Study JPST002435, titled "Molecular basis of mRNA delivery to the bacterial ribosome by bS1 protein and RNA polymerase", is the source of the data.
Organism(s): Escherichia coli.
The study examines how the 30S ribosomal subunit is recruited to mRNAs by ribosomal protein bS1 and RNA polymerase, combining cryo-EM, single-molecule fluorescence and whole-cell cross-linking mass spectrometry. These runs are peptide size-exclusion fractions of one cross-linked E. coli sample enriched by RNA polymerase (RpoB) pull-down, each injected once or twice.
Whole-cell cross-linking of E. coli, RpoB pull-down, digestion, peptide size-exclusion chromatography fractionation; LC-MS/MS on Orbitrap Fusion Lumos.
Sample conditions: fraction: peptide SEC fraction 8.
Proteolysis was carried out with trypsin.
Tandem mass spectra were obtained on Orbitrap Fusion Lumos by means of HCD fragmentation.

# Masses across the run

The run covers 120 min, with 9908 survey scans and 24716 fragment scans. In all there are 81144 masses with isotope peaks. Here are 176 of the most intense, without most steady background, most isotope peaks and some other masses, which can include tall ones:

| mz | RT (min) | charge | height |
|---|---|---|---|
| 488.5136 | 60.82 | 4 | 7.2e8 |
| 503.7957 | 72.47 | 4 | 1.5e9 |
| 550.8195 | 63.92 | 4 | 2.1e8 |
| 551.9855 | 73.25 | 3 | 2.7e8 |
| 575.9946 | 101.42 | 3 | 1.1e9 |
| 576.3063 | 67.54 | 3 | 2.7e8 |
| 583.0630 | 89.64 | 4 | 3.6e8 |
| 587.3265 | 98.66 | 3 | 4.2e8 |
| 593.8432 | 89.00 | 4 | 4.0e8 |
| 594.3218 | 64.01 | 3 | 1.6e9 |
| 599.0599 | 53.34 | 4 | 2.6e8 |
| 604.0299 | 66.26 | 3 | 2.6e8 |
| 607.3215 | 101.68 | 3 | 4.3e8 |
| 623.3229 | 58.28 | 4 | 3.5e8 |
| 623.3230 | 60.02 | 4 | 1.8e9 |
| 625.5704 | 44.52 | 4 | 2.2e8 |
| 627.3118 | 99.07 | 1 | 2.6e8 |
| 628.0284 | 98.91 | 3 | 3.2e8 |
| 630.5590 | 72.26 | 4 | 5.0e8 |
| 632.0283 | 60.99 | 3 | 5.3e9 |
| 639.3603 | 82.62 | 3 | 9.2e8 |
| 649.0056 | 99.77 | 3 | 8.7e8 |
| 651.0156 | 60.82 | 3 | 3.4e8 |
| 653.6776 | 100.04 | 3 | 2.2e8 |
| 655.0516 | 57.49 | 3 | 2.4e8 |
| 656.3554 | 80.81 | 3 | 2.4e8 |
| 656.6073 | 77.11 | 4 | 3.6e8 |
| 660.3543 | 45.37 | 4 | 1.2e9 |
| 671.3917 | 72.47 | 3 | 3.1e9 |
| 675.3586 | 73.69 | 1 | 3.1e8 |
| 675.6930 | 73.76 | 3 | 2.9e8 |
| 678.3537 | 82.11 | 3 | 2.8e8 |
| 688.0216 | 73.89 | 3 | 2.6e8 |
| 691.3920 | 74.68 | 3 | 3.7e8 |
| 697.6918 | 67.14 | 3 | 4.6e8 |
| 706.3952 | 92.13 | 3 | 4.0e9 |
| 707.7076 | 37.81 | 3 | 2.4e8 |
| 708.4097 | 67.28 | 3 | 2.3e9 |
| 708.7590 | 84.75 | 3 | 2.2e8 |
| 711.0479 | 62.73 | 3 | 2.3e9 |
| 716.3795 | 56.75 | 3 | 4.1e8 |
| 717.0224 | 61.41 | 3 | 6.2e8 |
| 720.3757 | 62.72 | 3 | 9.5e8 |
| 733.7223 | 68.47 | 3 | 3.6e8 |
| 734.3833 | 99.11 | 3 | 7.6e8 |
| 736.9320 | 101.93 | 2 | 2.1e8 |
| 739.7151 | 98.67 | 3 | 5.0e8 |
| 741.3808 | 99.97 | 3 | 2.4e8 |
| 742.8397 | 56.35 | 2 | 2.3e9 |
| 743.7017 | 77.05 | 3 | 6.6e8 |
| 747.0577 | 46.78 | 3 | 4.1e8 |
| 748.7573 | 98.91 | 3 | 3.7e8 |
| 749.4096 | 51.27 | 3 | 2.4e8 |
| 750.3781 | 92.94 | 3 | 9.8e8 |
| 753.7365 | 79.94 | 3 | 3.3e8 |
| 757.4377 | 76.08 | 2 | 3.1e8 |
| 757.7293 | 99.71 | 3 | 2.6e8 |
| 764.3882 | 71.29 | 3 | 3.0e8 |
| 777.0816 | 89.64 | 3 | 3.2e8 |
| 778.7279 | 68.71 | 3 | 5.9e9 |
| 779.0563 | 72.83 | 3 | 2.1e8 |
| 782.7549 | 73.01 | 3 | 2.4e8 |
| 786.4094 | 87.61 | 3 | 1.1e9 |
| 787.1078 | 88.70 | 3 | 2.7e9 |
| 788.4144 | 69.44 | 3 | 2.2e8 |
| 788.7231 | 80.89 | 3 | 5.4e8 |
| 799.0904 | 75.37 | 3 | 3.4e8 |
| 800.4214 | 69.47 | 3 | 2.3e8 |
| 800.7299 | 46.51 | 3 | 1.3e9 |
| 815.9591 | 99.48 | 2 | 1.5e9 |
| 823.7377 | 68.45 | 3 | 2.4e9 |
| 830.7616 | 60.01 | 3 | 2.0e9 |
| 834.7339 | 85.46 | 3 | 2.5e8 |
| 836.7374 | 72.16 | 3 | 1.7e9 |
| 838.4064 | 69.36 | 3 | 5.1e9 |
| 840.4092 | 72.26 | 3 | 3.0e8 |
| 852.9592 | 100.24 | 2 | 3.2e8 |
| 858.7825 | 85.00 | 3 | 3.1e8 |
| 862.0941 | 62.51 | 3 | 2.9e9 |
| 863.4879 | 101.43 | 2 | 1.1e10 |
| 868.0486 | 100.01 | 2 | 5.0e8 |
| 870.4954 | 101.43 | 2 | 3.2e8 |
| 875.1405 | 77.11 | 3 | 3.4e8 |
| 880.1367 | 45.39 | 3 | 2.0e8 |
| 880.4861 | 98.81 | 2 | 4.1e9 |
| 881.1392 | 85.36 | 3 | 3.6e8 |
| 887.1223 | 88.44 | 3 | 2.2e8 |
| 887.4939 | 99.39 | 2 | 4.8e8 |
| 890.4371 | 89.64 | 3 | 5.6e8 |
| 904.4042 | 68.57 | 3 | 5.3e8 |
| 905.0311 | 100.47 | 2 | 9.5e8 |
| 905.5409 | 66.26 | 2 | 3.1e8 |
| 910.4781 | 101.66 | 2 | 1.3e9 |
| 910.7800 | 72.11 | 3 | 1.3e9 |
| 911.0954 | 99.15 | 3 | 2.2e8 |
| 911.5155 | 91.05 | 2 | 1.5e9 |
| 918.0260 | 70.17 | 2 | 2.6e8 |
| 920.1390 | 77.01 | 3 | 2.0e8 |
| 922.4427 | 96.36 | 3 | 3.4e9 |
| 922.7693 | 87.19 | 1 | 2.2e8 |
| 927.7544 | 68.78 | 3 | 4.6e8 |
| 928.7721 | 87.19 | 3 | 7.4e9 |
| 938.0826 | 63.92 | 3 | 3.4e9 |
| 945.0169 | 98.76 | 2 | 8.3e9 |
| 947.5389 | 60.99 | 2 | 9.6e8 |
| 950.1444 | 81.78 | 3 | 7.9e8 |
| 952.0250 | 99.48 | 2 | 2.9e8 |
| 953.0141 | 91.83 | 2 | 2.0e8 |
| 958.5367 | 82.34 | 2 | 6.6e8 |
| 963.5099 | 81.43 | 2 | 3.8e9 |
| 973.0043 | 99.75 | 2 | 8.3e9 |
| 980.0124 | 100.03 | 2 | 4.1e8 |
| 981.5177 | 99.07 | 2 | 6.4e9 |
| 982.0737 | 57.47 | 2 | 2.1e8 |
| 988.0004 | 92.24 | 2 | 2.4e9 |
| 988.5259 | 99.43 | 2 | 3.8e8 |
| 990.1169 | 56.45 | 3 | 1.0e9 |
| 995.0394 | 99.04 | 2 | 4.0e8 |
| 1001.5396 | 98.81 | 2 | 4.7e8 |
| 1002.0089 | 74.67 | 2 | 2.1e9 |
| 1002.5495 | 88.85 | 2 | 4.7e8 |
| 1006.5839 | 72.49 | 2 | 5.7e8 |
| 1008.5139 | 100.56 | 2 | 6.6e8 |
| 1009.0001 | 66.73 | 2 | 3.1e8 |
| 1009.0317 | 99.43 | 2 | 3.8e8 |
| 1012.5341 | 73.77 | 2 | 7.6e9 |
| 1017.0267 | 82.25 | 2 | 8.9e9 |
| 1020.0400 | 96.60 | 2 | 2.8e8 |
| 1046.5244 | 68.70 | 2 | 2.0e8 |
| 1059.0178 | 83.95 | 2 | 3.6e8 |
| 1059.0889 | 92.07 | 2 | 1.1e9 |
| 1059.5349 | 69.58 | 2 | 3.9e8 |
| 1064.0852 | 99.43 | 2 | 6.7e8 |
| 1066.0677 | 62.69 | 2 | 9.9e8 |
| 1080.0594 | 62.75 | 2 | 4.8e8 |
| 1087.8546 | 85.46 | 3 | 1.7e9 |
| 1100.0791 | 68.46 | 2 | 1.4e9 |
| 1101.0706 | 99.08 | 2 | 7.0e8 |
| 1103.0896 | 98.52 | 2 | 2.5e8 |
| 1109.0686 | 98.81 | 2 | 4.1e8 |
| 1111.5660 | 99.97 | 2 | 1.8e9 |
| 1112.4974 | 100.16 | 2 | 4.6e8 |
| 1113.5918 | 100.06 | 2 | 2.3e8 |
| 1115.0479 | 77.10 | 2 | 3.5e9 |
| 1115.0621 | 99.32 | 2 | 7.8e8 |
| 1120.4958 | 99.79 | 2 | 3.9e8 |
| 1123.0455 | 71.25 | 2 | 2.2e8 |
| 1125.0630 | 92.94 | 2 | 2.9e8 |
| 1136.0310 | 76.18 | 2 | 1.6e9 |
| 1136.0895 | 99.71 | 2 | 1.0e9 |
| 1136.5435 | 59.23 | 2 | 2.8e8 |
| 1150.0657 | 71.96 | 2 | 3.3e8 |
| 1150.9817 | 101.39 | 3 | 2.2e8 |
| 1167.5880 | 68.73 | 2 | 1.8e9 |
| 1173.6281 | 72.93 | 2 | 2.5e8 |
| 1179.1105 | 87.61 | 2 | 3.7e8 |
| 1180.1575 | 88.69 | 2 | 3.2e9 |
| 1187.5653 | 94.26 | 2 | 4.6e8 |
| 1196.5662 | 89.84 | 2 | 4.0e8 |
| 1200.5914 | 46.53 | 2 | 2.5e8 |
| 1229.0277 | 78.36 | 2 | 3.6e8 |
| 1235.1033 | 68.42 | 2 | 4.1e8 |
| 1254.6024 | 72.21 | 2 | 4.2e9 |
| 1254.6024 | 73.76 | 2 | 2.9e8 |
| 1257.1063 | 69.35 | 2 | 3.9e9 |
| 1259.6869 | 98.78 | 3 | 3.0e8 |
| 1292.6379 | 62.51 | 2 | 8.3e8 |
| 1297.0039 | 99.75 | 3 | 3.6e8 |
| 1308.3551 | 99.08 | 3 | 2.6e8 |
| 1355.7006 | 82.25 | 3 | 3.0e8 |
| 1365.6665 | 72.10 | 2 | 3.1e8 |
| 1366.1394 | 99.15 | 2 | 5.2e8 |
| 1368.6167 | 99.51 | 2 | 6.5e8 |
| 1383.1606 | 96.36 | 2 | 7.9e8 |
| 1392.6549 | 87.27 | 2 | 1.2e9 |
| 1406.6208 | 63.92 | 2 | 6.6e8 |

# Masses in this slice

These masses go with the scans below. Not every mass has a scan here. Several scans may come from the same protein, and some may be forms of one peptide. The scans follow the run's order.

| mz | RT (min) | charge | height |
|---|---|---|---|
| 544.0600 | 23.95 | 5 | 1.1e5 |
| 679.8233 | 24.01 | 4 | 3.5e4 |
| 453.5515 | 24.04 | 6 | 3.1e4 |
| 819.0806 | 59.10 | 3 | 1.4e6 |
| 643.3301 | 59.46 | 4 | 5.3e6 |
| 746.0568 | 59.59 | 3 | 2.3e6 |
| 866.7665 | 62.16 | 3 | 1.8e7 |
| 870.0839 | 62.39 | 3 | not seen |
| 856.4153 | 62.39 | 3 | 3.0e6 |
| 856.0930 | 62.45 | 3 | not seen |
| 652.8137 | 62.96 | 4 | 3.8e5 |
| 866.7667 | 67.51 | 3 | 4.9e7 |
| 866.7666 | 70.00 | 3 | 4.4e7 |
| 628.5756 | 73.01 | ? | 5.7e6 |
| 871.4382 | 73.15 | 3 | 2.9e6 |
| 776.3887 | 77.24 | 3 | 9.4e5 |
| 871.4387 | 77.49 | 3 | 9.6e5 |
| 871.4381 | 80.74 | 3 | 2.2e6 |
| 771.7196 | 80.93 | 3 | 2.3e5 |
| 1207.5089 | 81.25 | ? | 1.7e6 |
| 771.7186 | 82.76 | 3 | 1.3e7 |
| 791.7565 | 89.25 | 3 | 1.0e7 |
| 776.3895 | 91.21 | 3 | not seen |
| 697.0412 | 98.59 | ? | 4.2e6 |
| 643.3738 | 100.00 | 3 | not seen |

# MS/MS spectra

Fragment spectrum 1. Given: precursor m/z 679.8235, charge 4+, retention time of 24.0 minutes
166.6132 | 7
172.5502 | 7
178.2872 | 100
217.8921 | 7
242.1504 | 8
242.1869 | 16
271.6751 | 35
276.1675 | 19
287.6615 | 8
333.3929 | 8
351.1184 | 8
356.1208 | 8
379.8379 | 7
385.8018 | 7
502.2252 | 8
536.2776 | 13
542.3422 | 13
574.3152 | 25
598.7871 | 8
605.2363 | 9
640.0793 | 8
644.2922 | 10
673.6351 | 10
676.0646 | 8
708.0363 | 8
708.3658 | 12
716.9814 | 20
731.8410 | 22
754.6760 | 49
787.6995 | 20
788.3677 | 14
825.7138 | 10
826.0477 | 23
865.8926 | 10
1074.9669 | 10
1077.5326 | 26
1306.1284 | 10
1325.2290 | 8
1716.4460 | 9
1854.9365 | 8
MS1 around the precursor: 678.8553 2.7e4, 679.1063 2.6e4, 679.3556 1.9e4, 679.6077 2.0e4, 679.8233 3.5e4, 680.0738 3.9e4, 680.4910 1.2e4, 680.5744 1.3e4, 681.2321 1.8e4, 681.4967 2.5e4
Peaks accounted for: b3 (242.1504), y2 (276.1675), y9(2+) (502.2252), internal-PHQHGS (644.2922), y19(3+) (716.9814), y13(2+) (731.8410), y20(3+) (754.6760), y21(3+) (787.6995), y22(3+) (825.7138), y22(3+) M+1 (826.0477), y15(2+) (865.8926), y19(2+) (1074.9669)
Sequence: AGLNVLMTDAHMPPHQHGSHHGDTR
Conf.: fairly high
Protein: N-methyl-L-tryptophan oxidase (solA, P40874)

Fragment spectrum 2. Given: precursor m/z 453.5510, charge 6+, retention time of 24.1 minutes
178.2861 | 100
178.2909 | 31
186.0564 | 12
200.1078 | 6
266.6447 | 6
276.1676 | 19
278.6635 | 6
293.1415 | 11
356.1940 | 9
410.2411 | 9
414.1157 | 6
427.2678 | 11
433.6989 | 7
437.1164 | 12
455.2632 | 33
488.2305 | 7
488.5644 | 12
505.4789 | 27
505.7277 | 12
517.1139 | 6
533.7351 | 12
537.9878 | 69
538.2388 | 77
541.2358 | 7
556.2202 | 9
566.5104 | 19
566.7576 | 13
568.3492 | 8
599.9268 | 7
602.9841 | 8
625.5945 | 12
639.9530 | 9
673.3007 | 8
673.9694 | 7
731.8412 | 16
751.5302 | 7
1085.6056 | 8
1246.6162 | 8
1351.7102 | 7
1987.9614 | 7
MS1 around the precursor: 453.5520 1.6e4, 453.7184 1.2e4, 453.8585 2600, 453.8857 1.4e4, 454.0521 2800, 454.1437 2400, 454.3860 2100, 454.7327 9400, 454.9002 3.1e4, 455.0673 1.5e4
Peaks accounted for: y2 (276.1676), y5(2+) (293.1415), b4 (356.1940), a5 (427.2678), y8(2+) (433.6989), b5 (455.2632), y13(3+) (488.2305), y13(3+) M+1 (488.5644), b6 (568.3492), y18(3+) (673.3007), y13(2+) (731.8412)
Sequence: AGLNVLMTDAHMPPHQHGSHHGDTR
Conf.: fairly high
Protein: N-methyl-L-tryptophan oxidase (solA, P40874)

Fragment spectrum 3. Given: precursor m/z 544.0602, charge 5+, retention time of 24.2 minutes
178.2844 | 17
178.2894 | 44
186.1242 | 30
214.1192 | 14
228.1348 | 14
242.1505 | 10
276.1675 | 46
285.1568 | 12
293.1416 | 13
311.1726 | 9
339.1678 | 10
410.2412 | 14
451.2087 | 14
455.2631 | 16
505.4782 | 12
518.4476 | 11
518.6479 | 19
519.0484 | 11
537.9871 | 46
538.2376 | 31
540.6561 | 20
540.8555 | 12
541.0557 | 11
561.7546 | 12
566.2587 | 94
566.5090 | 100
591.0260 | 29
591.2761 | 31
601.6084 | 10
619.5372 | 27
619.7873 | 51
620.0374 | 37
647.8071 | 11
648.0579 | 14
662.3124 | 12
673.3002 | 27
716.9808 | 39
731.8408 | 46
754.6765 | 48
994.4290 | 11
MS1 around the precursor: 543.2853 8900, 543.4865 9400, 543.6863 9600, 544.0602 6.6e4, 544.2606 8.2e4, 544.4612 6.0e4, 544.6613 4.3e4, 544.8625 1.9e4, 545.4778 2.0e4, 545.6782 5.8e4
The same neutral mass as scan 1, in a different charge state and at about the same time. Shared peaks include scan 1's b3, y2, y13(2+), y19(3+) and y20(3+).
Peaks accounted for: b3 (242.1505), y2 (276.1675), internal-GLN (285.1568), y5(2+) (293.1416), b4-NH3 (339.1678), b5 (455.2631), y23(5+) (518.4476), y23(5+) M+1 (518.6479), p-NH3(5+) (540.6561), p-NH3(5+) M+1 (540.8555), p-NH3(5+) M+2 (541.0557), y10(2+) (566.2587), y18(3+) (673.3002), y19(3+) (716.9808), y13(2+) (731.8408), y20(3+) (754.6765)
Sequence: AGLNVLMTDAHMPPHQHGSHHGDTR
Conf.: fairly high
Protein: N-methyl-L-tryptophan oxidase (solA, P40874)

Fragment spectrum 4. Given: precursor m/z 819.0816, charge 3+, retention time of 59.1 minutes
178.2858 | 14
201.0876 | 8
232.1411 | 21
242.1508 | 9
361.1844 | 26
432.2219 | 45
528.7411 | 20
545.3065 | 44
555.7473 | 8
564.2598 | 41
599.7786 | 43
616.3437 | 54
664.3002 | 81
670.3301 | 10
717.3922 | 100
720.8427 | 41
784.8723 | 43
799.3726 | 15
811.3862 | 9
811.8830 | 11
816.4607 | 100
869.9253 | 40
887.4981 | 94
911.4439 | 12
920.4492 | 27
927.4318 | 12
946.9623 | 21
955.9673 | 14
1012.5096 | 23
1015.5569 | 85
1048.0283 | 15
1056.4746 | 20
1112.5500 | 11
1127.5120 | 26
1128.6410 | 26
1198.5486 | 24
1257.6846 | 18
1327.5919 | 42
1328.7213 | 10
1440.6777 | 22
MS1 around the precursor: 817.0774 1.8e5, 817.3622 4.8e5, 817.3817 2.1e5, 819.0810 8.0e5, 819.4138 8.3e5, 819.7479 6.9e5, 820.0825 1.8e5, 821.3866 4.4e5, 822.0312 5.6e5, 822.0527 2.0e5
Peaks accounted for: internal-EA (201.0876), y2 (232.1411), internal-LQ (242.1508), y3 (361.1844), y4 (432.2219), b8(2+) (528.7411), y5 (545.3065), b9-NH3(2+) (555.7473), b9(2+) (564.2598), b10(2+) (599.7786), y6 (616.3437), b11(2+) (664.3002), b5 (670.3301), y7 (717.3922), b12(2+) (720.8427), b13(2+) (784.8723), b6 (799.3726), b14-H2O(2+) (811.3862), b14-NH3(2+) (811.8830), y8 (816.4607), b15(2+) (869.9253), y9 (887.4981), b16-H2O(2+) (911.4439), b16(2+) (920.4492), b7 (927.4318), b17-H2O(2+) (946.9623), b17(2+) (955.9673), b18(2+) (1012.5096), y10 (1015.5569), b19(2+) (1048.0283), b8 (1056.4746), b20(2+) (1112.5500), b9 (1127.5120), y11 (1128.6410), b10 (1198.5486), y12 (1257.6846), b11 (1327.5919), y13 (1328.7213), b12 (1440.6777)
Sequence: RQEQQEQEAAELQAVTAIAEGR
Conf.: high
Protein: DNA-directed RNA polymerase subunit omega (rpoZ, P0A802)

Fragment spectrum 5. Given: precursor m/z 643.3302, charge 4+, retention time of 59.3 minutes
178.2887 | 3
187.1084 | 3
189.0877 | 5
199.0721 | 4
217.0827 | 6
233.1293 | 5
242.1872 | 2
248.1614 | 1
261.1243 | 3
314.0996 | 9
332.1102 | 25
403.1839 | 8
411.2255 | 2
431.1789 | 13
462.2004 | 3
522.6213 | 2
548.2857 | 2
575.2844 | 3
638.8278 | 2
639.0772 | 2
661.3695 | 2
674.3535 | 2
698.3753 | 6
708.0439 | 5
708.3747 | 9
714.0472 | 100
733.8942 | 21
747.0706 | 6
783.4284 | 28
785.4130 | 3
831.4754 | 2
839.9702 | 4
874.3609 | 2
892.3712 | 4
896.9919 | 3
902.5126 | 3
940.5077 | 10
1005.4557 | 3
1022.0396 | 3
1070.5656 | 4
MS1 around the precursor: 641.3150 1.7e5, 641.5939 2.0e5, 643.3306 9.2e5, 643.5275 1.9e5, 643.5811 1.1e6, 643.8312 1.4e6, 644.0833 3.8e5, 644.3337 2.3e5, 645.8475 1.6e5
Peaks accounted for: a2 (189.0877), b2-H2O (199.0721), b2 (217.0827), internal-PY-CO (233.1293), y2 (248.1614), internal-PY (261.1243), b3-H2O (314.0996), b3 (332.1102), a4 (403.1839), y3 (411.2255), b4 (431.1789), internal-PYSN (462.2004), y14(3+) (522.6213), y4 (548.2857), internal-PYSNI (575.2844), p-H2O(4+) (638.8278), p-NH3(4+) (639.0772), y5 (661.3695), internal-PYSNIV (674.3535), y12(2+) (698.3753), y19(3+) (714.0472), y13(2+) (733.8942), y20(3+) (747.0706), y14(2+) (783.4284), y21(3+) (785.4130), y7 (831.4754), y15(2+) (839.9702), b8-H2O (874.3609), b8 (892.3712), y16(2+) (896.9919), y8 (902.5126), y17(2+) (940.5077), b9 (1005.4557), y18(2+) (1022.0396), y19(2+) (1070.5656)
Sequence: DTDVPYSNIVALNEHAAVLHYTK
Conf.: high
Protein: Xaa-Pro dipeptidase (pepQ, Q8X8I1)

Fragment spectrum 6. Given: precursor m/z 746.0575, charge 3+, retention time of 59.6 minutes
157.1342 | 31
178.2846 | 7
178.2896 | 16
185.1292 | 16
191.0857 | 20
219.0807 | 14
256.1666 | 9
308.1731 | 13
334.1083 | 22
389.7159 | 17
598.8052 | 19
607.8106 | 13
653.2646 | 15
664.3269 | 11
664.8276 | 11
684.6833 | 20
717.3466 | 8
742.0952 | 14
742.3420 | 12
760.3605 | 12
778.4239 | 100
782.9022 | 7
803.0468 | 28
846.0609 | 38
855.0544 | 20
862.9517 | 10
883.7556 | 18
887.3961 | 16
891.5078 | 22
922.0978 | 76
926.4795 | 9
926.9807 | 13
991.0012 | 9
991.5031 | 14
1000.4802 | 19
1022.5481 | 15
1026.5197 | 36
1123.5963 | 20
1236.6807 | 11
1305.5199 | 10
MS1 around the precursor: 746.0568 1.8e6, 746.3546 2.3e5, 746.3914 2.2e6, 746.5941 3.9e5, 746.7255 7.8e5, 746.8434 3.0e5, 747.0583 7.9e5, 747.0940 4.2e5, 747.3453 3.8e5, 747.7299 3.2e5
Peaks accounted for: a2 (157.1342), b2 (185.1292), b3 (256.1666), y7(2+) (389.7159), y18(3+) (684.6833), y7 (778.4239), b8 (887.3961), y8 (891.5078), y16(2+) (926.4795), y16(2+) M+1 (926.9807), y17(2+) (991.0012), y17(2+) M+1 (991.5031), b9 (1000.4802), y9 (1022.5481), y18(2+) (1026.5197), y10 (1123.5963), y11 (1236.6807)
Sequence: AIAEQC[Carbamidomethyl]DVIITMLPNSPHVK
Conf.: fairly high
Protein: 2-hydroxy-3-oxopropionate reductase (garR, P0ABQ2)

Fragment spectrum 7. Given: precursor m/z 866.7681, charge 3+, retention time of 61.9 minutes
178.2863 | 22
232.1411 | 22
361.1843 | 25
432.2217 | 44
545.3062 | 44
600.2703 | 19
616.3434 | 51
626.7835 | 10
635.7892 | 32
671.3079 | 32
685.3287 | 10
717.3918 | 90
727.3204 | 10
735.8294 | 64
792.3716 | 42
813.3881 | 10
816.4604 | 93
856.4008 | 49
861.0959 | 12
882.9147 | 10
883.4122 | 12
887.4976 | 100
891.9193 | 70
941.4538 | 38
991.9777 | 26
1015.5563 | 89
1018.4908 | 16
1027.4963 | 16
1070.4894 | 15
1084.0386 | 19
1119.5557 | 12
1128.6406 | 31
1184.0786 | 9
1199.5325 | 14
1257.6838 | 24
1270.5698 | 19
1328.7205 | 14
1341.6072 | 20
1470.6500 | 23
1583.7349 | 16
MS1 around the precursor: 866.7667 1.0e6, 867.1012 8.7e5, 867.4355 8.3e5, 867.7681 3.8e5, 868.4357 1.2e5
Peaks accounted for: y2 (232.1411), y3 (361.1843), y4 (432.2217), y5 (545.3062), b9(2+) (600.2703), y6 (616.3434), b10-H2O(2+) (626.7835), b10(2+) (635.7892), b11(2+) (671.3079), b5 (685.3287), y7 (717.3918), b12-NH3(2+) (727.3204), b12(2+) (735.8294), b13(2+) (792.3716), b6 (813.3881), y8 (816.4604), b14(2+) (856.4008), p-NH3(3+) (861.0959), b15-H2O(2+) (882.9147), b15-NH3(2+) (883.4122), y9 (887.4976), b15(2+) (891.9193), b16(2+) (941.4538), b17(2+) (991.9777), y10 (1015.5563), b18-H2O(2+) (1018.4908), b18(2+) (1027.4963), b8 (1070.4894), b19(2+) (1084.0386), b20(2+) (1119.5557), y11 (1128.6406), b21(2+) (1184.0786), b9 (1199.5325), y12 (1257.6838), b10 (1270.5698), y13 (1328.7205), b11 (1341.6072), b12 (1470.6500), b13 (1583.7349)
Sequence: ERQE[Methyl]QQEQEAAELQAVTAIAEGR
Conf.: very low
Close rivals: E[Methyl]RQEQQEQEAAELQAVTAIAEGR [very low]; ER[Methyl]QEQQEQEAAELQAVTAIAEGR [very low]
The doubt is over which residue is modified.
Protein: DNA-directed RNA polymerase subunit omega (rpoZ, P0A802)

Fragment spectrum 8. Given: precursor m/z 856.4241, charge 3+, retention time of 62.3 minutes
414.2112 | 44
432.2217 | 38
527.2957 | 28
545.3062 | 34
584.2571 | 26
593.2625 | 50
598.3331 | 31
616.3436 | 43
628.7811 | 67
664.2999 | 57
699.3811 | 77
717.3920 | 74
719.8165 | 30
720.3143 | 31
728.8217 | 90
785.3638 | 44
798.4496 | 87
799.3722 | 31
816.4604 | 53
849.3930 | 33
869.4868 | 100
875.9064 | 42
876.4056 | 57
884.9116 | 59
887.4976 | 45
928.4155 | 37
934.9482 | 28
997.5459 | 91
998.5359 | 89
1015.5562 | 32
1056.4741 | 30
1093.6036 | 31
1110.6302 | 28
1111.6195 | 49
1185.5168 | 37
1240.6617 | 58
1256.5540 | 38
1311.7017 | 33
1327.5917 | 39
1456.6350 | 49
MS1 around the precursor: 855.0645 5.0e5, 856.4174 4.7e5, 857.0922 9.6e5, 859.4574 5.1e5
Peaks accounted for: b3 (414.2112), y4 (432.2217), y5-H2O (527.2957), y5 (545.3062), b9-H2O(2+) (584.2571), b9(2+) (593.2625), y6-H2O (598.3331), y6 (616.3436), b10(2+) (628.7811), b11(2+) (664.2999), y7-H2O (699.3811), y7 (717.3920), b12-H2O(2+) (719.8165), b12-NH3(2+) (720.3143), b12(2+) (728.8217), b13(2+) (785.3638), y8-H2O (798.4496), b6 (799.3722), y8 (816.4604), y9-H2O (869.4868), b15(2+) (876.4056), y9 (887.4976), b7 (928.4155), y10 (998.5359), b8 (1056.4741), y11-H2O (1093.6036), y11 (1111.6195), b9 (1185.5168), y12 (1240.6617), b10 (1256.5540), y13 (1311.7017), b11 (1327.5917), b12 (1456.6350)
Sequence: ERQEQQEQEAAELQ[Ammonia-loss]AVTAIAEGR
Conf.: very low
Protein: DNA-directed RNA polymerase subunit omega (rpoZ, P0A802), if the peptide is right

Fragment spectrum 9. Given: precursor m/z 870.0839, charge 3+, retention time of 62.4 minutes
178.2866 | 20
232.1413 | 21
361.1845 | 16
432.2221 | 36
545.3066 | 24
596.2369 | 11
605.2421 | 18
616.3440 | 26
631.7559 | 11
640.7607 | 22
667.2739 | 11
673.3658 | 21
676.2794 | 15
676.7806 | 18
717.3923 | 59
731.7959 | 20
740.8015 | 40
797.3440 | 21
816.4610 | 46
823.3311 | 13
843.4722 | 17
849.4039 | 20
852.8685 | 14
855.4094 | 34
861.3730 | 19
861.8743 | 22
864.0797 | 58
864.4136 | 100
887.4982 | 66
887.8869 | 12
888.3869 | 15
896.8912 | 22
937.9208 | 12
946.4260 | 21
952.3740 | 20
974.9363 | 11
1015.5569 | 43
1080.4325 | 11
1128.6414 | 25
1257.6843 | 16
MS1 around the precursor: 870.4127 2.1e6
Relative to scan 4, the neutral mass is about 153.01 Da heavier. Shared peaks include that scan's y5, y6, y7, y8, y9, y10, y11 and y12. Moved by the same mass, divided by the ion's charge: that scan's b6 to 952.3740 (b7 here), b7 to 1080.4325 (b8 here), b8(2+) to 605.2421 (b9(2+) here), b9(2+) to 640.7607 (b10(2+) here), b10(2+) to 676.2794 (b11(2+) here).
Peaks accounted for: y2 (232.1413), y3 (361.1845), y4 (432.2221), y5 (545.3066), b9-H2O(2+) (596.2369), b9(2+) (605.2421), y6 (616.3440), b10-H2O(2+) (631.7559), b10(2+) (640.7607), b11-H2O(2+) (667.2739), b11(2+) (676.2794), b11(2+) M+1 (676.7806), y7 (717.3923), b12-H2O(2+) (731.7959), b12(2+) (740.8015), b13(2+) (797.3440), y8 (816.4610), b14(2+) (861.3730), b14(2+) M+1 (861.8743), p-H2O(3+) (864.0797), p-NH3(3+) (864.4136), y9 (887.4982), b15-H2O(2+) (887.8869), b15-H2O(2+) M+1 (888.3869), b15(2+) (896.8912), b16-NH3(2+) (937.9208), b16(2+) (946.4260), b7 (952.3740), y10 (1015.5569), b8 (1080.4325), y11 (1128.6414), y12 (1257.6843)
Sequence: ERQEQQEQEAAELQAVTAIAEGR with an aluminium ion in place of three protons (+23.958 Da); the site is not settled
Conf.: fairly high
Protein: DNA-directed RNA polymerase subunit omega (rpoZ, P0A802)

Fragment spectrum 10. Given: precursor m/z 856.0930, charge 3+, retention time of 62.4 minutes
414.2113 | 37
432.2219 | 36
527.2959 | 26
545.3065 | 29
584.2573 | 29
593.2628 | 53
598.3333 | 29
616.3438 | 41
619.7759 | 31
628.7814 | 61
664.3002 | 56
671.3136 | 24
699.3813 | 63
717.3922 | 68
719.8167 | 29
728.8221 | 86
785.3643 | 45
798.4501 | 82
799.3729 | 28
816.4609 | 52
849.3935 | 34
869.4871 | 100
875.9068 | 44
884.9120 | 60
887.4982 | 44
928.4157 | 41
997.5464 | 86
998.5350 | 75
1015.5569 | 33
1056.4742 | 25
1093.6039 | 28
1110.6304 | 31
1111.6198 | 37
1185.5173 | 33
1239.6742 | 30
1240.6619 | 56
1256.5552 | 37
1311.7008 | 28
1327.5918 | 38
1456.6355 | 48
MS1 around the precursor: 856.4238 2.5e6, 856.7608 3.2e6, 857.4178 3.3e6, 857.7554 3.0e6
Peaks accounted for: none made
Sequence: not identified

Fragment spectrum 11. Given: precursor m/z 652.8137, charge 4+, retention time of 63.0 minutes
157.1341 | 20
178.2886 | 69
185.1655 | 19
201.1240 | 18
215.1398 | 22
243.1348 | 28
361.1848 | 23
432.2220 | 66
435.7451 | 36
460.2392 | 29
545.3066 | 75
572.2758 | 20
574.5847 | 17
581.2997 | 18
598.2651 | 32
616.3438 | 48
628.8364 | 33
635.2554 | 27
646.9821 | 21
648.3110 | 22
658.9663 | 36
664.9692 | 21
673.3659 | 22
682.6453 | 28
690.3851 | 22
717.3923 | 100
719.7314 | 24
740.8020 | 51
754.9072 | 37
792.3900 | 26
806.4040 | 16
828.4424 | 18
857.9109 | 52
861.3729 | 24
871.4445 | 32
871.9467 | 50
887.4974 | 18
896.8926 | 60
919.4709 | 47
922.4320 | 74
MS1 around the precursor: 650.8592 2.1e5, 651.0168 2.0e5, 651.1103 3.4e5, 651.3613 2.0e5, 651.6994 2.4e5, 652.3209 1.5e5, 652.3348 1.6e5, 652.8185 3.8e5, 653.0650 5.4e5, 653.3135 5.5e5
Peaks accounted for: y3 (361.1848), y4 (432.2220), y5 (545.3066), y6 (616.3438), p-H2O(4+) (648.3110), y7 (717.3923), b12(2+) (740.8020), b14(2+) (861.3729), y9 (887.4974), b15(2+) (896.8926)
Sequence: ERQEQQEQEAAELQAVTAIAEGR and an aluminium ion in place of three protons (+23.958 Da), position not fixed by the fragments
Conf.: low
Protein: DNA-directed RNA polymerase subunit omega (rpoZ, P0A802), if the peptide is right

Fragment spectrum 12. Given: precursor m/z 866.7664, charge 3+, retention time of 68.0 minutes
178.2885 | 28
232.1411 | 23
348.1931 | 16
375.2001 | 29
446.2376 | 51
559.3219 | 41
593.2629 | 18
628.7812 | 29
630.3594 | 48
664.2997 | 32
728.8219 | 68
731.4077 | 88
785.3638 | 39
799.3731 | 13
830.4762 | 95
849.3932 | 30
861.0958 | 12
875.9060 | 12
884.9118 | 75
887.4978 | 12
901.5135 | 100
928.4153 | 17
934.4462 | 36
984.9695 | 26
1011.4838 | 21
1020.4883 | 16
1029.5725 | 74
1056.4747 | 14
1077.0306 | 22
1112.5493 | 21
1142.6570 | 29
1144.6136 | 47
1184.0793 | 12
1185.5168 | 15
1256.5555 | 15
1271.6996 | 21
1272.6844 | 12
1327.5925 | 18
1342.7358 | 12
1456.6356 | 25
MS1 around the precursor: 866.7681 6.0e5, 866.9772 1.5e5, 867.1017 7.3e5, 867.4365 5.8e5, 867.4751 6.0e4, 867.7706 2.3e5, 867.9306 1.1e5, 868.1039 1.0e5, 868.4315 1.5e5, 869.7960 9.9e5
Compared with scan 4, the neutral mass is about 143.05 Da heavier. Shared peaks include that scan's y2. Moved by the same mass, divided by the ion's charge: scan 4's b20(2+) to 1184.0793 (b21(2+) here), y11 to 1271.6996 (y12 here).
Peaks accounted for: y2 (232.1411), y3 (375.2001), y4 (446.2376), y5 (559.3219), b9(2+) (593.2629), b10(2+) (628.7812), y6 (630.3594), b11(2+) (664.2997), b12(2+) (728.8219), y7 (731.4077), b13(2+) (785.3638), b6 (799.3731), y8 (830.4762), b14(2+) (849.3932), p-NH3(3+) (861.0958), b15-H2O(2+) (875.9060), b15(2+) (884.9118), y9 (901.5135), b7 (928.4153), b16(2+) (934.4462), b17(2+) (984.9695), b18-H2O(2+) (1011.4838), b18(2+) (1020.4883), y10 (1029.5725), b8 (1056.4747), b19(2+) (1077.0306), b20(2+) (1112.5493), y11 (1142.6570), b21(2+) (1184.0793), b9 (1185.5168), b10 (1256.5555), y12 (1271.6996), b11 (1327.5925), y13 (1342.7358), b12 (1456.6356)
Sequence: ERQEQQEQEAAELQAVTAIAE[Methyl]GR
Conf.: fairly high
Protein: DNA-directed RNA polymerase subunit omega (rpoZ, P0A802)

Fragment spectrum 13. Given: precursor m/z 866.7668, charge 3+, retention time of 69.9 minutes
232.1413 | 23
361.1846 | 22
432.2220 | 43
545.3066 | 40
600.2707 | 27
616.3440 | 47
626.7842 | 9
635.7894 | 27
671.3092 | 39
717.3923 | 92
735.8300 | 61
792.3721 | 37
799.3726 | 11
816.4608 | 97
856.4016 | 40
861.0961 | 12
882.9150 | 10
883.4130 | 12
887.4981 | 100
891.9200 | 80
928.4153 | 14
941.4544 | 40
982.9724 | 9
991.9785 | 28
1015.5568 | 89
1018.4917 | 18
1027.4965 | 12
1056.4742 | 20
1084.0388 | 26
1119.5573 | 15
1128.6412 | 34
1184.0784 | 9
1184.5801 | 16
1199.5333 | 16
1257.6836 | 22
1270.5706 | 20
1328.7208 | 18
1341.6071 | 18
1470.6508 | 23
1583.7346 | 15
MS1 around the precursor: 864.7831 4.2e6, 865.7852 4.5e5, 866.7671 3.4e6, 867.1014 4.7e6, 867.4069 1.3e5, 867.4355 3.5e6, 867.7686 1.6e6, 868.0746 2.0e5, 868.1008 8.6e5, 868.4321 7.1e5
The same precursor as scan 12, but 2 min later. A modification may sit on another residue here, which would move the fragments between the two sites. Shared peaks include that scan's b6, b7, b8, b21(2+) and y2.
Peaks accounted for: y2 (232.1413), y3 (361.1846), y4 (432.2220), y5 (545.3066), b9(2+) (600.2707), y6 (616.3440), b10-H2O(2+) (626.7842), b10(2+) (635.7894), b5 (671.3092), y7 (717.3923), b12(2+) (735.8300), b13(2+) (792.3721), b6 (799.3726), y8 (816.4608), b14(2+) (856.4016), p-NH3(3+) (861.0961), b15-H2O(2+) (882.9150), b15-NH3(2+) (883.4130), y9 (887.4981), b15(2+) (891.9200), b7 (928.4153), b16(2+) (941.4544), b17-H2O(2+) (982.9724), b17(2+) (991.9785), y10 (1015.5568), b18-H2O(2+) (1018.4917), b18(2+) (1027.4965), b8 (1056.4742), b19(2+) (1084.0388), b20(2+) (1119.5573), y11 (1128.6412), b21(2+) (1184.0784), b21(2+) M+1 (1184.5801), b9 (1199.5333), y12 (1257.6836), b10 (1270.5706), y13 (1328.7208), b11 (1341.6071), b12 (1470.6508), b13 (1583.7346)
Sequence: ERQEQQEQE[Methyl]AAELQAVTAIAEGR
Conf.: fairly high
Protein: DNA-directed RNA polymerase subunit omega (rpoZ, P0A802)

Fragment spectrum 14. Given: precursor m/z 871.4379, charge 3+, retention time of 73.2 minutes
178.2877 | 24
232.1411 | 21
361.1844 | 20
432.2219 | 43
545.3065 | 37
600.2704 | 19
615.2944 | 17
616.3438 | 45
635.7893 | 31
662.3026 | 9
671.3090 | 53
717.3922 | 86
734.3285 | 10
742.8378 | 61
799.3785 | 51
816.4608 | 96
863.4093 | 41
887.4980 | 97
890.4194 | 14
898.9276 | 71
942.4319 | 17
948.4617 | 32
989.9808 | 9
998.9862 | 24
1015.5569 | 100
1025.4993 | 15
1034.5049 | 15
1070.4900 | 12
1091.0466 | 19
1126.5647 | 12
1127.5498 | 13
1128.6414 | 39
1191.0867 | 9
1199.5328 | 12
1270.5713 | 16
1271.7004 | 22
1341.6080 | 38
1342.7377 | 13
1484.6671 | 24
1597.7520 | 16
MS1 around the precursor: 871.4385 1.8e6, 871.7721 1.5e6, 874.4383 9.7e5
Peaks accounted for: y2 (232.1411), y3 (361.1844), y4 (432.2219), y5 (545.3065), b9(2+) (600.2704), y6 (616.3438), b10(2+) (635.7893), b11-H2O(2+) (662.3026), b5 (671.3090), y7 (717.3922), b12-NH3(2+) (734.3285), b12(2+) (742.8378), b6 (799.3785), y8 (816.4608), b14(2+) (863.4093), y9 (887.4980), b15-NH3(2+) (890.4194), b15(2+) (898.9276), b7 (942.4319), b16(2+) (948.4617), b17-H2O(2+) (989.9808), b17(2+) (998.9862), y10 (1015.5569), b18-H2O(2+) (1025.4993), b18(2+) (1034.5049), b8 (1070.4900), b19(2+) (1091.0466), b20(2+) (1126.5647), y11 (1128.6414), b21(2+) (1191.0867), b9 (1199.5328), b10 (1270.5713), y12 (1271.7004), b11 (1341.6080), y13 (1342.7377), b12 (1484.6671), b13 (1597.7520)
Sequence: ERQEQQE[Methyl]QEAAE[Methyl]LQAVTAIAEGR
Conf.: low
Close rivals: E[Methyl]RQEQQEQEAAE[Methyl]LQAVTAIAEGR [very low]; ERQE[Methyl]QQEQEAAE[Methyl]LQAVTAIAEGR [very low]; ER[Methyl]QEQQEQEAAE[Methyl]LQAVTAIAEGR [very low]
The doubt is over which residue is modified.
Protein: DNA-directed RNA polymerase subunit omega (rpoZ, P0A802)

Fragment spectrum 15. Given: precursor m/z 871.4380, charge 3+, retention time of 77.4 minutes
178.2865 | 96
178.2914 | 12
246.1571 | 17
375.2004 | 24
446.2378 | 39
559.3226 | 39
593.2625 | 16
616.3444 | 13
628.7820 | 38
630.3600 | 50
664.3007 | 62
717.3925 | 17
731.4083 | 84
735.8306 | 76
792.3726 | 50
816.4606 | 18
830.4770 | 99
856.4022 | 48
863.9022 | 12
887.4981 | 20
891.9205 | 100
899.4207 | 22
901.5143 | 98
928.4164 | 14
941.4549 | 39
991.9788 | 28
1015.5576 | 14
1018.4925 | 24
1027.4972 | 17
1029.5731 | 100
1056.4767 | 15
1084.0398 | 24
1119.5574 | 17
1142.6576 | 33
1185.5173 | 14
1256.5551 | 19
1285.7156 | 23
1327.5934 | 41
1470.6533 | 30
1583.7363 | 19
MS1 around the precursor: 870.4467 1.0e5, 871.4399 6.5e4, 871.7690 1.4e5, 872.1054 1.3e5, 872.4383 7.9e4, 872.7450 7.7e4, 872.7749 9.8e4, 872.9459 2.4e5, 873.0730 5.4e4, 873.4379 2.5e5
Compared with scan 13, the neutral mass is about 14.01 Da heavier. Recurring here: that scan's b13(2+), b14(2+), b15(2+), b16(2+), b17(2+), b18(2+), b19(2+) and b20(2+). Moved by the same mass: that scan's y3 to 375.2004, y4 to 446.2378, y5 to 559.3226, y6 to 630.3600, y7 to 731.4083.
Peaks accounted for: y3 (375.2004), y4 (446.2378), y5 (559.3226), b9(2+) (593.2625), b10(2+) (628.7820), y6 (630.3600), b11(2+) (664.3007), y7 (731.4083), b12(2+) (735.8306), b13(2+) (792.3726), y8 (830.4770), b14(2+) (856.4022), b15(2+) (891.9205), y9 (901.5143), b7 (928.4164), b16(2+) (941.4549), b17(2+) (991.9788), b18-H2O(2+) (1018.4925), b18(2+) (1027.4972), y10 (1029.5731), b8 (1056.4767), b19(2+) (1084.0398), b20(2+) (1119.5574), y11 (1142.6576), b9 (1185.5173), b10 (1256.5551), y12 (1285.7156), b11 (1327.5934), b12 (1470.6533), b13 (1583.7363)
Sequence: ERQEQQEQEAAE[Methyl]LQAVTAIAE[Methyl]GR
Conf.: low
Close rivals: ERQEQQEQEAAE[Methyl]LQAVTAIAEGR[Methyl] [low]
The doubt is over which residue is modified.
Protein: DNA-directed RNA polymerase subunit omega (rpoZ, P0A802)

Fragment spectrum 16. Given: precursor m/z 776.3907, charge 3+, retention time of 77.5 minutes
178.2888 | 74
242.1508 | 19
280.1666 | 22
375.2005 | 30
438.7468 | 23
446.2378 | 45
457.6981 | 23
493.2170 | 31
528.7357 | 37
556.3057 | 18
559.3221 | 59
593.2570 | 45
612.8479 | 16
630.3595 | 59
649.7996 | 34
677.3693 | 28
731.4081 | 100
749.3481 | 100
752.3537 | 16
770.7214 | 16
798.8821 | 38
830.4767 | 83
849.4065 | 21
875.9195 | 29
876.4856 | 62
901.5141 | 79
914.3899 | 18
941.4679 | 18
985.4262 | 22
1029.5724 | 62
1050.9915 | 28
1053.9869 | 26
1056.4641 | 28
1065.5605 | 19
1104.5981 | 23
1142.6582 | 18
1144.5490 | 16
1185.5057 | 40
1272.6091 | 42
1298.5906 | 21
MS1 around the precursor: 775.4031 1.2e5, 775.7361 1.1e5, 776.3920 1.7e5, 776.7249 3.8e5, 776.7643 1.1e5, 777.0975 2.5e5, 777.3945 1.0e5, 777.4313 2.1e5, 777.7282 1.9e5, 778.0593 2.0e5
Peaks accounted for: internal-LQ (242.1508), y5(2+) (280.1666), y3 (375.2005), y4 (446.2378), y5 (559.3221), y6 (630.3595), y7 (731.4081), p-NH3(3+) (770.7214), y8 (830.4767), y9 (901.5141), b7 (914.3899), b8 (985.4262), y10 (1029.5724), b9 (1056.4641), y11 (1142.6582), b10 (1185.5057), b11 (1298.5906)
Sequence: QE[Methyl]QQEQEAAELQAVTAIAE[Methyl]GR
Conf.: very low
Close rivals: QEQQE[Methyl]QEAAELQAVTAIAE[Methyl]GR [very low]; QEQQEQE[Methyl]AAELQAVTAIAE[Methyl]GR [very low]
The doubt is over which residue is modified.
Protein: DNA-directed RNA polymerase subunit omega (rpoZ, P0A802)

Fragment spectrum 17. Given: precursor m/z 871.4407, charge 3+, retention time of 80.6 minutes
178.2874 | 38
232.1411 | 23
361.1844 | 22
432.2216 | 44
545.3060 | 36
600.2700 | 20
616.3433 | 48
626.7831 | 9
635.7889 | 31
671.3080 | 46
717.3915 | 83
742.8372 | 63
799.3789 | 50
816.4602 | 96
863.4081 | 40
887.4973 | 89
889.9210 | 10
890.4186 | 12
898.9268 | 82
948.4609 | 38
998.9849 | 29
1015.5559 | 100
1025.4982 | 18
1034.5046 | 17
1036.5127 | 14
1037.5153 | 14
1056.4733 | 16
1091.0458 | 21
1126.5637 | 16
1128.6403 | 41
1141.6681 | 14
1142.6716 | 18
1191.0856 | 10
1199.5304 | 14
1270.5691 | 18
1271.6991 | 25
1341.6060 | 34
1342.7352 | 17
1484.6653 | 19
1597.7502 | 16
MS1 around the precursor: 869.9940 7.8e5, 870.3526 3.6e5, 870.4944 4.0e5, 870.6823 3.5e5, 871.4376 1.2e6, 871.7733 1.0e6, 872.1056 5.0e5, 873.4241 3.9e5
Relative to scan 13, the neutral mass is about 14.02 Da heavier. Shared peaks include that scan's y4, y5, y6, y7, y8, y9, y10 and y11. Shifted by that mass, divided by the ion's charge: scan 13's b12 to 1484.6653, b12(2+) to 742.8372, b13 to 1597.7502, b14(2+) to 863.4081, b15(2+) to 898.9268.
Peaks accounted for: y2 (232.1411), y3 (361.1844), y4 (432.2216), y5 (545.3060), b9(2+) (600.2700), y6 (616.3433), b10-H2O(2+) (626.7831), b10(2+) (635.7889), b5 (671.3080), y7 (717.3915), b12(2+) (742.8372), b6 (799.3789), y8 (816.4602), b14(2+) (863.4081), y9 (887.4973), b15-H2O(2+) (889.9210), b15-NH3(2+) (890.4186), b15(2+) (898.9268), b16(2+) (948.4609), b17(2+) (998.9849), y10 (1015.5559), b18-H2O(2+) (1025.4982), b18(2+) (1034.5046), b8 (1056.4733), b19(2+) (1091.0458), b20(2+) (1126.5637), y11 (1128.6403), b21(2+) (1191.0856), b9 (1199.5304), b10 (1270.5691), y12 (1271.6991), b11 (1341.6060), y13 (1342.7352), b12 (1484.6653), b13 (1597.7502)
Sequence: ERQEQQEQE[Methyl]AAE[Methyl]LQAVTAIAEGR
Conf.: medium
Protein: DNA-directed RNA polymerase subunit omega (rpoZ, P0A802), if the peptide is right

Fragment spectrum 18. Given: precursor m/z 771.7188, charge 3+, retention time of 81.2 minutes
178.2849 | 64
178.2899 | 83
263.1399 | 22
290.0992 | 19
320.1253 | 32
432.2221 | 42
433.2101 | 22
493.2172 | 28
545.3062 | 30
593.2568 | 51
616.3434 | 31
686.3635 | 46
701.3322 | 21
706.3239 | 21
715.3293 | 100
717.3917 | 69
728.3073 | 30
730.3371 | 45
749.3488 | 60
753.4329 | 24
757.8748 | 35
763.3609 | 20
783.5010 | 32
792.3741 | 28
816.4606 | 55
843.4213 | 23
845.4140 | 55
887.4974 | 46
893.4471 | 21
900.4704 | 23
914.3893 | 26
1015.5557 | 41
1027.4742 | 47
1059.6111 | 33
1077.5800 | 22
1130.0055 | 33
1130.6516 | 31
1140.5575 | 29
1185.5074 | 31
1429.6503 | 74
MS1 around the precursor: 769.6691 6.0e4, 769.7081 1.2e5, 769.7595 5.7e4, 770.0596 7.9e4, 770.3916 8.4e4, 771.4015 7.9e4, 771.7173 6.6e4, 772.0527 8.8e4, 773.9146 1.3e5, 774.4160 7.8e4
Peaks accounted for: y4 (432.2221), y5 (545.3062), y6 (616.3434), y7 (717.3917), y8 (816.4606), y9 (887.4974), y17(2+) (900.4704), b7 (914.3893), y10 (1015.5557), b10 (1185.5074)
Sequence: QEQQEQE[Methyl]AAELQAVTAIAEGR
Conf.: very low
Close rivals: QEQQE[Methyl]QEAAELQAVTAIAEGR [very low]; QE[Methyl]QQEQEAAELQAVTAIAEGR [very low]
The doubt is over which residue is modified.
Protein: DNA-directed RNA polymerase subunit omega (rpoZ, P0A802)

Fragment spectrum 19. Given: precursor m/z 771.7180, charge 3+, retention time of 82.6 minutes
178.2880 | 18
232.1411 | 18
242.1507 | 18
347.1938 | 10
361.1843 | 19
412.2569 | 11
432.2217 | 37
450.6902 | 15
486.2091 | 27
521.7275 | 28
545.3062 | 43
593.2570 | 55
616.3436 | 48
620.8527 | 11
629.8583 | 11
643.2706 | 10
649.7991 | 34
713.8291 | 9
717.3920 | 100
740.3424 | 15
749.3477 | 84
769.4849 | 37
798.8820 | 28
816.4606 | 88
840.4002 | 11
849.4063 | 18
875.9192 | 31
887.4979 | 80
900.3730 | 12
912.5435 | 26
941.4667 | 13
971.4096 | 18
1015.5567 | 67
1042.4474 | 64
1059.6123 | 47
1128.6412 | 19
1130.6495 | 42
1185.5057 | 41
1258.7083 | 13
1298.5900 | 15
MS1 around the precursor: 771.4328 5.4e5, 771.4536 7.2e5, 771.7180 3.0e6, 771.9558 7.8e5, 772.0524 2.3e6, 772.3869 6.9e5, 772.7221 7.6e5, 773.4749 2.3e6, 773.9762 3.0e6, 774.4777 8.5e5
Compared with scan 12, this peptide measures about 285.15 Da lighter. Shared peaks include that scan's y2. Moved by the same mass: that scan's b7 to 643.2706 (b5 here), b9 to 900.3730 (b7 here), b10 to 971.4096 (b8 here), b11 to 1042.4474 (b9 here).
Peaks accounted for: y2 (232.1411), internal-LQ (242.1507), y3 (361.1843), internal-LQAV (412.2569), y4 (432.2217), y5 (545.3062), y6 (616.3436), b5 (643.2706), y7 (717.3920), y8 (816.4606), y9 (887.4979), b7 (900.3730), b8 (971.4096), y10 (1015.5567), b9 (1042.4474), y11 (1128.6412), b10 (1185.5057), b11 (1298.5900)
Sequence: QEQQEQEAAE[Methyl]LQAVTAIAEGR
Conf.: fairly high
Protein: DNA-directed RNA polymerase subunit omega (rpoZ, P0A802)

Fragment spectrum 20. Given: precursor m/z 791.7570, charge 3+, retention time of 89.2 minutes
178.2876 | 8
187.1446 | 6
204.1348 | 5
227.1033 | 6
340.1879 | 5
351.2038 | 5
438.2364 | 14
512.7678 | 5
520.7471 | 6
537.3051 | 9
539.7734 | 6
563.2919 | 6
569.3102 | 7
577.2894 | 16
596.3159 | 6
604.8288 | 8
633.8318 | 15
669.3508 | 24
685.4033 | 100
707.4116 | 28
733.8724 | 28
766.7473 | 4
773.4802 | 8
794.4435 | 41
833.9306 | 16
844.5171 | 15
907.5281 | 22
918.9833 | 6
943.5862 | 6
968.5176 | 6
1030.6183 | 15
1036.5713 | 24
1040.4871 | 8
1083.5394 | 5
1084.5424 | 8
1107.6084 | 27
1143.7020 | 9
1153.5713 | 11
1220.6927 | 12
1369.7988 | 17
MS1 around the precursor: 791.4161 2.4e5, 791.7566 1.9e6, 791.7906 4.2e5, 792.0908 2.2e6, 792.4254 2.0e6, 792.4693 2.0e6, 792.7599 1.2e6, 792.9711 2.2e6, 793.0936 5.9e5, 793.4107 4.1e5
Peaks accounted for: none made
Sequence: not identified

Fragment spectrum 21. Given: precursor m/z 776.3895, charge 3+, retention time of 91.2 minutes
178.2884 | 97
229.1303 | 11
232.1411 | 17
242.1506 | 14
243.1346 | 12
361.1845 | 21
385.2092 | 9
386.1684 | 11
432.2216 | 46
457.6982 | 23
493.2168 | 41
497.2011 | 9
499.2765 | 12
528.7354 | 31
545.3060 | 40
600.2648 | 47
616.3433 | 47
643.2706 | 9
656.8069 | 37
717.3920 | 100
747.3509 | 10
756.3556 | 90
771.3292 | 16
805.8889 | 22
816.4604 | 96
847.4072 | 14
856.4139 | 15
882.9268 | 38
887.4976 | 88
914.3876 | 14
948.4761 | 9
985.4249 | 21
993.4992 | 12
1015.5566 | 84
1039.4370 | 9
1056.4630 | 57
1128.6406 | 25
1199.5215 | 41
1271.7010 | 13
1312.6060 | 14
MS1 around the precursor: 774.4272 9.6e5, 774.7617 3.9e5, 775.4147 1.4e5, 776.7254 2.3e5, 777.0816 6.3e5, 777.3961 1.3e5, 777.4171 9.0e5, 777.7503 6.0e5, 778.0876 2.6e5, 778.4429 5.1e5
Compared with scan 19, the neutral mass is about 14.01 Da heavier. The peaks in common include that scan's y4, y5, y6, y7, y8, y9, y10 and y11. Moved by the same mass: that scan's b7 to 914.3876, b8 to 985.4249, b9 to 1056.4630, b10 to 1199.5215, b11 to 1312.6060.
Peaks accounted for: y2 (232.1411), internal-LQ (242.1506), y3 (361.1845), internal-E[Methyl]LQ (385.2092), b3 (386.1684), y4 (432.2216), b4-NH3 (497.2011), y10-H2O(2+) (499.2765), y5 (545.3060), y6 (616.3433), b5 (643.2706), y7 (717.3920), b6 (771.3292), y8 (816.4604), y9 (887.4976), b7 (914.3876), b8 (985.4249), y10 (1015.5566), b9-NH3 (1039.4370), b9 (1056.4630), y11 (1128.6406), b10 (1199.5215), y12 (1271.7010), b11 (1312.6060)
Sequence: QEQQEQE[Methyl]AAE[Methyl]LQAVTAIAEGR
Conf.: fairly high
Protein: DNA-directed RNA polymerase subunit omega (rpoZ, P0A802)

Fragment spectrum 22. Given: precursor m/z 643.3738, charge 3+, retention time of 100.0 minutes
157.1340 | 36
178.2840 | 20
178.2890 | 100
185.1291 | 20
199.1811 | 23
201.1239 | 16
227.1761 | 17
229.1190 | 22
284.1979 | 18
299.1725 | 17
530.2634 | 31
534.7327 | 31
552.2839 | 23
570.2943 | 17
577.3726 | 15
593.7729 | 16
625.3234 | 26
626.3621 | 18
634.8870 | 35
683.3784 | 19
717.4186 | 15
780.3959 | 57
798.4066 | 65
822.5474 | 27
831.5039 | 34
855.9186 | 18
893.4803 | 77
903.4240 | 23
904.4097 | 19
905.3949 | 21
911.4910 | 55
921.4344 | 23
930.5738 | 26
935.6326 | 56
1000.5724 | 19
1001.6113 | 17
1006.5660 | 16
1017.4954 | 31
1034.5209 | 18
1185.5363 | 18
Peaks accounted for: a2 (199.1811), b2 (227.1761), b6 (683.3784), b8-NH3 (893.4803)
Sequence: LLNLNDVQSGVLNIIFR
Conf.: low
Protein: Uncharacterized protein YjgR (yjgR, P39342), if the peptide is right

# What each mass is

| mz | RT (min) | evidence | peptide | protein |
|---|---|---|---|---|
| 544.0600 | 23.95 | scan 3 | AGLNVLMTDAHMPPHQHGSHHGDTR | solA |
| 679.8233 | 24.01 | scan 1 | AGLNVLMTDAHMPPHQHGSHHGDTR | solA |
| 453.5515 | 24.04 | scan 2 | AGLNVLMTDAHMPPHQHGSHHGDTR | solA |
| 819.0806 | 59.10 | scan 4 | RQEQQEQEAAELQAVTAIAEGR | rpoZ |
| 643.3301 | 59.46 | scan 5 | DTDVPYSNIVALNEHAAVLHYTK | pepQ |
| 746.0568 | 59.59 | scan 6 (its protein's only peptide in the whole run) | AIAEQC[Carbamidomethyl]DVIITMLPNSPHVK | garR (rests on one peptide) |
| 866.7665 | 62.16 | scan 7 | ERQE[Methyl]QQEQEAAELQAVTAIAEGR (site uncertain) | rpoZ |
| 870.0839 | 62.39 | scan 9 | ERQEQQEQEAAELQAVTAIAEGR with an aluminium ion in place of three protons (+23.958 Da) (unlocalised) | rpoZ |
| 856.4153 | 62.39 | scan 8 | ERQEQQEQEAAELQ[Ammonia-loss]AVTAIAEGR (only a guess) | rpoZ, if the peptide is right |
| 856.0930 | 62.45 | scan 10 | unknown | - |
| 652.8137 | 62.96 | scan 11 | ERQEQQEQEAAELQAVTAIAEGR and an aluminium ion in place of three protons (+23.958 Da), position not fixed by the fragments (only a guess) | rpoZ, if the peptide is right |
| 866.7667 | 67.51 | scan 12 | ERQEQQEQEAAELQAVTAIAE[Methyl]GR | rpoZ |
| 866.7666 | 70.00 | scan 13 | ERQEQQEQE[Methyl]AAELQAVTAIAEGR | rpoZ |
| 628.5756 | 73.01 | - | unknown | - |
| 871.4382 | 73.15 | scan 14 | ERQEQQE[Methyl]QEAAE[Methyl]LQAVTAIAEGR (site uncertain) | rpoZ |
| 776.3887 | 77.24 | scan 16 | QE[Methyl]QQEQEAAELQAVTAIAE[Methyl]GR (site uncertain) | rpoZ |
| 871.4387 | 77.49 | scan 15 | ERQEQQEQEAAE[Methyl]LQAVTAIAE[Methyl]GR (site uncertain) | rpoZ |
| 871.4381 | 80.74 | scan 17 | ERQEQQEQE[Methyl]AAE[Methyl]LQAVTAIAEGR (uncertain) | rpoZ, if the peptide is right |
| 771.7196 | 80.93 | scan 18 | QEQQEQE[Methyl]AAELQAVTAIAEGR (site uncertain) | rpoZ |
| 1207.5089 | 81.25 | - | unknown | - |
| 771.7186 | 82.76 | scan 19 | QEQQEQEAAE[Methyl]LQAVTAIAEGR | rpoZ |
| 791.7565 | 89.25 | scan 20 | unknown | - |
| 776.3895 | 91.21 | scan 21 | QEQQEQE[Methyl]AAE[Methyl]LQAVTAIAEGR | rpoZ |
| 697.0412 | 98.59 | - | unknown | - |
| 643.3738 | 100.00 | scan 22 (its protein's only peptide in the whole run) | LLNLNDVQSGVLNIIFR (uncertain) | yjgR, if the peptide is right (rests on one peptide) |

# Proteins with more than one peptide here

- Scans 4, 7, 9, 12, 13, 14, 15, 16, 18, 19 and 21: 3 peptides of DNA-directed RNA polymerase subunit omega (rpoZ, P0A802). These scans cover residues 68-90 of its 91 residues. Scans 8, 11 and 17 may belong here too.